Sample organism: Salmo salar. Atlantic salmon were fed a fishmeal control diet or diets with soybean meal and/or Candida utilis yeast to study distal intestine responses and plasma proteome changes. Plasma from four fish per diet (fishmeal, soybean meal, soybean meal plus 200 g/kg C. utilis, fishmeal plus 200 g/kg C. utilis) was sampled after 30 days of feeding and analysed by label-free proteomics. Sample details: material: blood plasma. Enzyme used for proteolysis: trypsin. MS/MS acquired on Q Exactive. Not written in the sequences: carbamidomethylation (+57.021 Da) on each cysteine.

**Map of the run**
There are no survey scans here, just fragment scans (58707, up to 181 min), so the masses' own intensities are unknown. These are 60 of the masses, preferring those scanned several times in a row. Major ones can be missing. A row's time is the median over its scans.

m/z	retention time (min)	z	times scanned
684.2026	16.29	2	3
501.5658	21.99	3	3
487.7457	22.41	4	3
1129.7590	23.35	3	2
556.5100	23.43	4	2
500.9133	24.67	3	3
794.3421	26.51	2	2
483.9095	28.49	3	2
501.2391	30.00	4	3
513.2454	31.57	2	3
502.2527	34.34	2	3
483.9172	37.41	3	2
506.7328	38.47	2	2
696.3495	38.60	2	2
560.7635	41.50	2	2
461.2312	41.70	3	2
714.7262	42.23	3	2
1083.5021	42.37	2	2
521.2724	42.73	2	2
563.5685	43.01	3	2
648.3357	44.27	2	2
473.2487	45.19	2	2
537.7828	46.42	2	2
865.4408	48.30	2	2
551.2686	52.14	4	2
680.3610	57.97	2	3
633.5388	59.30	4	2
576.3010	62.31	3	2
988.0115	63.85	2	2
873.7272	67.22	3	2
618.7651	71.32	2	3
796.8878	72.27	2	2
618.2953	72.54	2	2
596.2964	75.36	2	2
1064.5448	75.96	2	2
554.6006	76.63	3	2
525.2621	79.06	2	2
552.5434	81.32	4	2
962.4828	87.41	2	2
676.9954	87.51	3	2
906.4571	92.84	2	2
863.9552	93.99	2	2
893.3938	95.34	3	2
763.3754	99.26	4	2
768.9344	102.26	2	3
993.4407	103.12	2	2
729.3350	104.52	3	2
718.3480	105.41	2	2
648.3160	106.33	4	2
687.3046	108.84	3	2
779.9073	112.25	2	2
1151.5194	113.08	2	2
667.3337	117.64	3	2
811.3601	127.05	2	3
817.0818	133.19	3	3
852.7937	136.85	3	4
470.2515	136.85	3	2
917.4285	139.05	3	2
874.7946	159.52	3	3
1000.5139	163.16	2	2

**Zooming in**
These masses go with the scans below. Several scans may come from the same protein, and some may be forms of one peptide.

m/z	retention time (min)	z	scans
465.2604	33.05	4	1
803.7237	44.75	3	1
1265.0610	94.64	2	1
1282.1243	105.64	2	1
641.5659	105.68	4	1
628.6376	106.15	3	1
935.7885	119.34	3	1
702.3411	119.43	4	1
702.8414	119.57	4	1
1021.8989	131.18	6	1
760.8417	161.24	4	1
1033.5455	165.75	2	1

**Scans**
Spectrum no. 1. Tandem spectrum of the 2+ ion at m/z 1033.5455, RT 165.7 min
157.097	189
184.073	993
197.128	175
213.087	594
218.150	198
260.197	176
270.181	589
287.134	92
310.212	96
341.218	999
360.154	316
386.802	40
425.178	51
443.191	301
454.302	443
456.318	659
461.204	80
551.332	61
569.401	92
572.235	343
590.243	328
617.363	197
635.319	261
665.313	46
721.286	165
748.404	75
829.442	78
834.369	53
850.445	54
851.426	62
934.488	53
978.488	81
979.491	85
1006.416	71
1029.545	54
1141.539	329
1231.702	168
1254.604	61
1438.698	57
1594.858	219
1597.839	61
Peaks accounted for: none made
Candidate: no confident match

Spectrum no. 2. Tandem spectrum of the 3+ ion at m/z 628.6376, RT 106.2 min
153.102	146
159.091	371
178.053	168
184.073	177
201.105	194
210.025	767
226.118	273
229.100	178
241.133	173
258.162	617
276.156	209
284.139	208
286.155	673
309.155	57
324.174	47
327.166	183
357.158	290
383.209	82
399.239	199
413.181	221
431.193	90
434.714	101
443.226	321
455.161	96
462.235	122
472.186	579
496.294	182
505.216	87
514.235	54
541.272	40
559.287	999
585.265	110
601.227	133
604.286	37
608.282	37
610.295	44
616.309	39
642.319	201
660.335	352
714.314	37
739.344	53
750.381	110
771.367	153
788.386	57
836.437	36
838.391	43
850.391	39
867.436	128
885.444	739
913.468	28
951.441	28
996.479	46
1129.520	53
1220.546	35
Peaks accounted for:
y2 +EK 276.156
y3 +W 462.235
y4 +P 559.287
y5 +T 660.335
y6 +Q 788.386
y7 +P 885.444
y7^2 443.226
y9 +DE 1129.520
b2 +WV 286.155
b3 +L 399.239
b4 +P 496.294
y4-H2O 541.272
y5-H2O 642.319
y6-NH3 771.367
y7-H2O 867.436
y7-NH3^2 434.714
y8-H2O 996.479
a2 258.162
internal-PM-CO 201.105
internal-PQ 226.118
internal-PM 229.100
internal-PW 284.139
internal-PQT-H2O 309.155
internal-PQT 327.166
internal-PMQ 357.158
internal-PWE 413.181
internal-PMQD 472.186
internal-PMQDE 601.227
internal-PQTPW 610.295
internal-PQTPWE 739.344
imm(W) 159.091
Candidate: WVLPMQDEPQTPWEK (high)

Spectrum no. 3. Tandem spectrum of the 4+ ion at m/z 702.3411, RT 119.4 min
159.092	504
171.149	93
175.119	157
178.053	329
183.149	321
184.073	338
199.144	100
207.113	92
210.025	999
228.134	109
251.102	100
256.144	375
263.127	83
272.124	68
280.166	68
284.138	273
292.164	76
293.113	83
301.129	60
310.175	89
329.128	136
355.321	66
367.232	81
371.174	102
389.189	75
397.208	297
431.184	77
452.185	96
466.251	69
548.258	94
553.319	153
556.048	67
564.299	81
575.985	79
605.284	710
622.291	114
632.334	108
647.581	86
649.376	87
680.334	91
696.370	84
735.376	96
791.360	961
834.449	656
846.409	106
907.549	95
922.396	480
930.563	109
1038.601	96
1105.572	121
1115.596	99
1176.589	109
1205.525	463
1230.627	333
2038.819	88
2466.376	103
Peaks accounted for:
y1 +R 175.119
y4 +CNV 548.258
y5 +G 605.284
y6 +W 791.360
y7 +M 922.396
y9 +PW 1205.525
b8 834.449
b9^2 +P 466.251
b12 +LAD 1230.627
internal-PW-CO 256.144
internal-PW 284.138
internal-PLC 371.174
internal-ADPL 397.208
internal-HQAD 452.185
imm(W) 159.092
Candidate: VLLGHQADPLADPLCPWMWGCNVR isolated at M+1 (fairly high)

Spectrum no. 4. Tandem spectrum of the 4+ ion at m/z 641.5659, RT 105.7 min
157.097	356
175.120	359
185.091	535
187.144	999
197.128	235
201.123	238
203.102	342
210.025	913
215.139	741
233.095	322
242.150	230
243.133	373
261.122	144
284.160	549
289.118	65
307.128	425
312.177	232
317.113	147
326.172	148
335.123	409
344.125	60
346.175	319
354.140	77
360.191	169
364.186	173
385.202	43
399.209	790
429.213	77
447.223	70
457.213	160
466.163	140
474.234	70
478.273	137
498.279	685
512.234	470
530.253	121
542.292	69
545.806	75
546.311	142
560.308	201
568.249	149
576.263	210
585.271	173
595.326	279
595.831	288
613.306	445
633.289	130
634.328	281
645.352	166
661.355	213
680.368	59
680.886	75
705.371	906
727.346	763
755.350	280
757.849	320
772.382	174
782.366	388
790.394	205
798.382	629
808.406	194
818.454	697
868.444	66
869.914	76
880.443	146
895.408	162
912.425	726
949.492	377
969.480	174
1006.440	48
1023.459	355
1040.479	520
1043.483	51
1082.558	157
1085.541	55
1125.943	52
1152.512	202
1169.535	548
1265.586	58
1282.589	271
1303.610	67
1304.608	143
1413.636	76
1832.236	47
Peaks accounted for:
y1 +R 175.120
y2 +H 312.177
y3 +S 399.209
y4 +V 498.279
y5 +D 613.306
y6 +N 727.346
y7 +A 798.382
y8 +N 912.425
y9 +Q 1040.479
y10 +E 1169.535
y10^2 585.271
y11 +L 1282.589
y12 +M 1413.636
y13^2 +T 757.849
b2 +TT 203.102
b7 808.406
y8-NH3 895.408
y9-NH3 1023.459
y9-NH3^2 512.234
y10-NH3 1152.512
y10-H2O^2 576.263
y11-NH3 1265.586
y11-NH3^2 633.289
y15-NH3^2 869.914
b2-H2O 185.091
b3-H2O 284.160
b4-H2O 447.223
b6-H2O 661.355
b7-H2O 790.394
internal-TL-CO 187.144
internal-TL-H2O 197.128
internal-TV 201.123
internal-TL 215.139
internal-TM 233.095
internal-LQ 242.150
internal-LE 243.133
internal-TVY-H2O 346.175
internal-TVY 364.186
internal-LQTM 474.234
Candidate: TTVYTLELQTMLEQNANDVSHR (high)

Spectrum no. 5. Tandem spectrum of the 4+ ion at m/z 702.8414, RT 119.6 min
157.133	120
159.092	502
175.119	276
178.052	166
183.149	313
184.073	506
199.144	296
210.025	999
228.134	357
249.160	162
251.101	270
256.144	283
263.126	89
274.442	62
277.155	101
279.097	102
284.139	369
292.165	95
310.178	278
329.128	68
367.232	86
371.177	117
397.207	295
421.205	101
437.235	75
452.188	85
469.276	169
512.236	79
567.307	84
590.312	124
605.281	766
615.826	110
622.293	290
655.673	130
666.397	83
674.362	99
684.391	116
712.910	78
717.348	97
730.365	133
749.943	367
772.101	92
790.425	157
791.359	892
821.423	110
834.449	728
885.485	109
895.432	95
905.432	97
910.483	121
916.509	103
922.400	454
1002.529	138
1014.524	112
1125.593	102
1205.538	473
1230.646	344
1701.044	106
Peaks accounted for:
y1 +R 175.119
y5 605.281
y6 +W 791.359
y7 +M 922.400
y9 +PW 1205.538
b8 834.449
b12 1230.646
b12^2 615.826
internal-PLC 371.177
internal-ADPL 397.207
internal-HQAD 452.188
imm(W) 159.092
Candidate: VLLGHQADPLADPLCPWMWGCNVR isolated at M+3 (fairly high)

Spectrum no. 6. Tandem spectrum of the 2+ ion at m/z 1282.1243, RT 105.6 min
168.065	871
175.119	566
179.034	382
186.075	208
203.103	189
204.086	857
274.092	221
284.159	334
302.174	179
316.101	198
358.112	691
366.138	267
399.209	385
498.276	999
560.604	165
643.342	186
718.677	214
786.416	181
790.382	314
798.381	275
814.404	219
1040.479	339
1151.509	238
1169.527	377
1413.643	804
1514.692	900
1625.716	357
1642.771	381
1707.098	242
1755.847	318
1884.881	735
Same neutral mass as scan 4, at another charge and at about the same time. Recurring here: that scan's b2, y1, y3, y4, y7, y9, y10 and y12.
Peaks accounted for:
y1 +R 175.119
y3 +SH 399.209
y4 +V 498.276
y7 +AND 798.381
y9 +QN 1040.479
y10 +E 1169.527
y12 +ML 1413.643
y13 +T 1514.692
y14 +Q 1642.771
y15 +L 1755.847
y16 +E 1884.881
b2 +TT 203.103
b3 +V 302.174
y10-H2O 1151.509
y14-NH3 1625.716
b3-H2O 284.159
Candidate: TTVYTLELQTMLEQNANDVSHR (high)

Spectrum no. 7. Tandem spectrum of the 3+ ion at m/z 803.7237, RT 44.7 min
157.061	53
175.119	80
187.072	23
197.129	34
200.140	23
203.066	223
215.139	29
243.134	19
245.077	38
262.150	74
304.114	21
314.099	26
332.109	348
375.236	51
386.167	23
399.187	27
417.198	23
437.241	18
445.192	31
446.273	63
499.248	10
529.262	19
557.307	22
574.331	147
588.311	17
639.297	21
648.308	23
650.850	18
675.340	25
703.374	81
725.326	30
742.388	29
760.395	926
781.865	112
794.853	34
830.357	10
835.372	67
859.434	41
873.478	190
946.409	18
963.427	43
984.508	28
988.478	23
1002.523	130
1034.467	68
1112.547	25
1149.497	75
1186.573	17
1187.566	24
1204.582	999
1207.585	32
Peaks accounted for:
y8 873.478
y8^2 437.241
y9 +E 1002.523
b2 +DS 203.066
b4 +LE 445.192
b8 946.409
y9-H2O 984.508
a4 417.198
precursor^2 1204.582
Candidate: DSLECEIVSAKSSEMNVLVP[+15.9949]GK isolated at M+1 (very low) / DSLECEIVSAKSSEM[+15.9949]NVLVPGK isolated at M+1 (very low)
Same sequence; the site is what is uncertain.

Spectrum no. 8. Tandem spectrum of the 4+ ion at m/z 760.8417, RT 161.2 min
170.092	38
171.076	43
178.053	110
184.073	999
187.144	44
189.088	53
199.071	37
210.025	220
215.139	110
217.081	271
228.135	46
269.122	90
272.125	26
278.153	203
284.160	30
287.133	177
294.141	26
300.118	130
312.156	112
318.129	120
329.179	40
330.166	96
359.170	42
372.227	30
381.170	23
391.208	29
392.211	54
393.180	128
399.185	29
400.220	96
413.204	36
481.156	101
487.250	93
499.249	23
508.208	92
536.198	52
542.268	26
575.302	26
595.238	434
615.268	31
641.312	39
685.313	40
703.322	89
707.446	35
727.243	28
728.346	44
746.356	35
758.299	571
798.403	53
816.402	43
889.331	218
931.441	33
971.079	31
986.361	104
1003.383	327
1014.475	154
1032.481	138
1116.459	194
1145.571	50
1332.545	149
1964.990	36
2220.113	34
Peaks accounted for:
y2 +MK 278.153
y3 +D 393.180
y4 +D 508.208
y5 +S 595.238
y6 +Y 758.299
y7 +M 889.331
y8 +N 1003.383
y9 +L 1116.459
y11 +SE 1332.545
b3 +ASQ 287.133
b4 +L 400.220
b5 +S 487.250
b7 +SE 703.322
b8 +L 816.402
b9 +D 931.441
b10 +T 1032.481
b11 +L 1145.571
y8-NH3 986.361
b3-H2O 269.122
b7-H2O 685.313
b8-H2O 798.403
b10-H2O 1014.475
internal-TL-CO 187.144
internal-SE-CO 189.088
internal-SE-H2O 199.071
internal-TL 215.139
internal-SE 217.081
internal-LN 228.135
internal-TDT-H2O 300.118
internal-SEL-H2O 312.156
internal-TDT 318.129
internal-SQL 329.179
internal-SEL 330.166
internal-YSDD 481.156
Candidate: ASQLSSELDTLITDTMSELNMYSDDMK isolated at M+2 (high)

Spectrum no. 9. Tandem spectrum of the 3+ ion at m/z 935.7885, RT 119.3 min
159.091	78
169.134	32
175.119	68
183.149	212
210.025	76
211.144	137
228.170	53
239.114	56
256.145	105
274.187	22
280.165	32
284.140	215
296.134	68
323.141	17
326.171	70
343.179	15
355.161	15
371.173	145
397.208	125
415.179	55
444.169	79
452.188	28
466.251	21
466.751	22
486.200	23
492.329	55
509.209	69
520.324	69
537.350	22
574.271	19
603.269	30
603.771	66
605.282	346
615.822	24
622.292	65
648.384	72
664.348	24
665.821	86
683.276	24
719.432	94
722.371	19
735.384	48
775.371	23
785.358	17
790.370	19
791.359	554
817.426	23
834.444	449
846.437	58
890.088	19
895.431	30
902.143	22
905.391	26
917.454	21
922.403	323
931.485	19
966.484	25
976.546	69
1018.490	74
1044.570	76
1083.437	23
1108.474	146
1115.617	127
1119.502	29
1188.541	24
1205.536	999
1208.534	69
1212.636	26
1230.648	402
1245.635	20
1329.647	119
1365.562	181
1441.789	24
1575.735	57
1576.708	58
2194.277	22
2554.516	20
Peaks accounted for:
y1 +R 175.119
y2 +V 274.187
y5 +GCN 605.282
y6 +W 791.359
y7 +M 922.403
y8 +W 1108.474
y9 +P 1205.536
y9^2 603.269
y10 +C 1365.562
y10^2 683.276
b5 520.324
b6 +Q 648.384
b7 +A 719.432
b8 +D 834.444
b9 +P 931.485
b9^2 466.251
b10 +L 1044.570
b11 +A 1115.617
b12 +D 1230.648
b12^2 615.822
b13^2 +P 664.348
y7-NH3 905.391
b8-NH3 817.426
b12-H2O 1212.636
a5 492.329
internal-PL-CO 183.149
internal-PL 211.144
internal-PW-CO 256.145
internal-PW 284.140
internal-DPL 326.171
internal-PLC 371.173
internal-ADPL 397.208
internal-PWM 415.179
internal-CPW 444.169
internal-HQAD 452.188
internal-DPLC 486.200
imm(W) 159.091
b9^2+i 466.751
Candidate: VLLGHQADPLADPLCPWMWGCNVR (high)

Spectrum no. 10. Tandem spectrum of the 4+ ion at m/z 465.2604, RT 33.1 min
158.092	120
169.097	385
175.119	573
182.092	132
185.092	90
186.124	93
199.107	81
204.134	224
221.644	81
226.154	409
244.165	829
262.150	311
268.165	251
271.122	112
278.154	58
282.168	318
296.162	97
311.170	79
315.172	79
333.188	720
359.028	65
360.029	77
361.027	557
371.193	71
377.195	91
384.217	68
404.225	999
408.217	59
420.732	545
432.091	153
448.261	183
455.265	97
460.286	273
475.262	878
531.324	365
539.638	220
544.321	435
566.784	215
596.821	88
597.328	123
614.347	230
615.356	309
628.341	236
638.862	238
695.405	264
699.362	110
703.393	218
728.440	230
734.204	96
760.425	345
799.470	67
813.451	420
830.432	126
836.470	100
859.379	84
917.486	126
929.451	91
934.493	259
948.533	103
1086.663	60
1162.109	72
Peaks accounted for:
y1 +R 175.119
y2 +S 262.150
y3 +A 333.188
y4 +A 404.225
y5 +A 475.262
y9 813.451
b4 384.217
b6 +PF 628.341
b8 +TT 830.432
b9 +S 917.486
y1-NH3 158.092
y3-H2O 315.172
internal-PAV 268.165
Candidate: TGPKPFTTSKPAVAAAASR (high)

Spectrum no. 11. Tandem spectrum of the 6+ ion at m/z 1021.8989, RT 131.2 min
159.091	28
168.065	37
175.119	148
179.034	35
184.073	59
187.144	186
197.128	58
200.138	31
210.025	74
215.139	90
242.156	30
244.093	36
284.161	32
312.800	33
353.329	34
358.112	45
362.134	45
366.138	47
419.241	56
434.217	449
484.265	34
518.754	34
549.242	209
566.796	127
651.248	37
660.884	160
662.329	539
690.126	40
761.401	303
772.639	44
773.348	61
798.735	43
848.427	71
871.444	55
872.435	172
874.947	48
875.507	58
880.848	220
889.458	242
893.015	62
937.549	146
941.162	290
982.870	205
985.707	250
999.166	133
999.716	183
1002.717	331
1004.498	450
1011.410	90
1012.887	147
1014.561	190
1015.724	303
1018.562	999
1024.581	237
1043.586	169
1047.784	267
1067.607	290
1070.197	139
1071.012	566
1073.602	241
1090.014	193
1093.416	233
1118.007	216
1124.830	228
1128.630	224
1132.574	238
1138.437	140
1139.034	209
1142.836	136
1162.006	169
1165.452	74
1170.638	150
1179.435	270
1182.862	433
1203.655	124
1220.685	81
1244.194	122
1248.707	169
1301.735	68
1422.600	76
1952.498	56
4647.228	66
Peaks accounted for: none made
Candidate: no peptide assigned

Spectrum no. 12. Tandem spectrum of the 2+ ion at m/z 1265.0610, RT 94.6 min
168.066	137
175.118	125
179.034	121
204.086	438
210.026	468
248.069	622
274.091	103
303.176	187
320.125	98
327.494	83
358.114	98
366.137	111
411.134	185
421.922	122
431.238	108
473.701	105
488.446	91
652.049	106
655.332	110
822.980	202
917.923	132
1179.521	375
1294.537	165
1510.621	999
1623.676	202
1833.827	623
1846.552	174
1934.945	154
Peaks accounted for:
y1 +R 175.118
y3 +GA 303.176
y4 +Q 431.238
y10 1179.521
y11 +D 1294.537
y13 +SE 1510.621
y16 +PLL 1833.827
b2 +SC 248.069
b3 +Y 411.134
internal-PLLSED 655.332
Candidate: SCYSPTPLLSEDTCENMLQGAR (fairly high)

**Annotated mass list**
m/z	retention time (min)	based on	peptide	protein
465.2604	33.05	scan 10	TGPKPFTTSKPAVAAAASR	CAP1
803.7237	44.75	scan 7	DSLECEIVSAKSSEMNVLVP[+15.9949]GK isolated at M+1 (only a guess)	CAP1, if the peptide is right
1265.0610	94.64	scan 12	SCYSPTPLLSEDTCENMLQGAR	Cysteine-rich motor neuron 1 protein (A0A1S3T5U8)
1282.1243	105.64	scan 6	TTVYTLELQTMLEQNANDVSHR	apoea
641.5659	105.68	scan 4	TTVYTLELQTMLEQNANDVSHR	apoea
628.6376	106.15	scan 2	WVLPMQDEPQTPWEK	apoea
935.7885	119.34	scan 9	VLLGHQADPLADPLCPWMWGCNVR	Cysteine-rich motor neuron 1 protein (A0A1S3T5U8)
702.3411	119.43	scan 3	VLLGHQADPLADPLCPWMWGCNVR isolated at M+1	Cysteine-rich motor neuron 1 protein (A0A1S3T5U8)
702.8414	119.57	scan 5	VLLGHQADPLADPLCPWMWGCNVR isolated at M+3	Cysteine-rich motor neuron 1 protein (A0A1S3T5U8)
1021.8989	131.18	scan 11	unknown	-
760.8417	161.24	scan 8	ASQLSSELDTLITDTMSELNMYSDDMK isolated at M+2	apoea
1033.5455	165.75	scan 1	unknown	-

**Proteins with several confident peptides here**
- Scans 2, 4, 6 and 8: 3 peptides of Apolipoprotein Ea (apoea, A0A1S3M355). These scans cover residues 19-33, 58-84 and 120-141 of its 270 residues.
- Scans 3, 5, 9 and 12: 2 peptides of Cysteine-rich motor neuron 1 protein (LOC106613828, A0A1S3T5U8). These scans cover residues 144-167 and 230-251 of its 329 residues.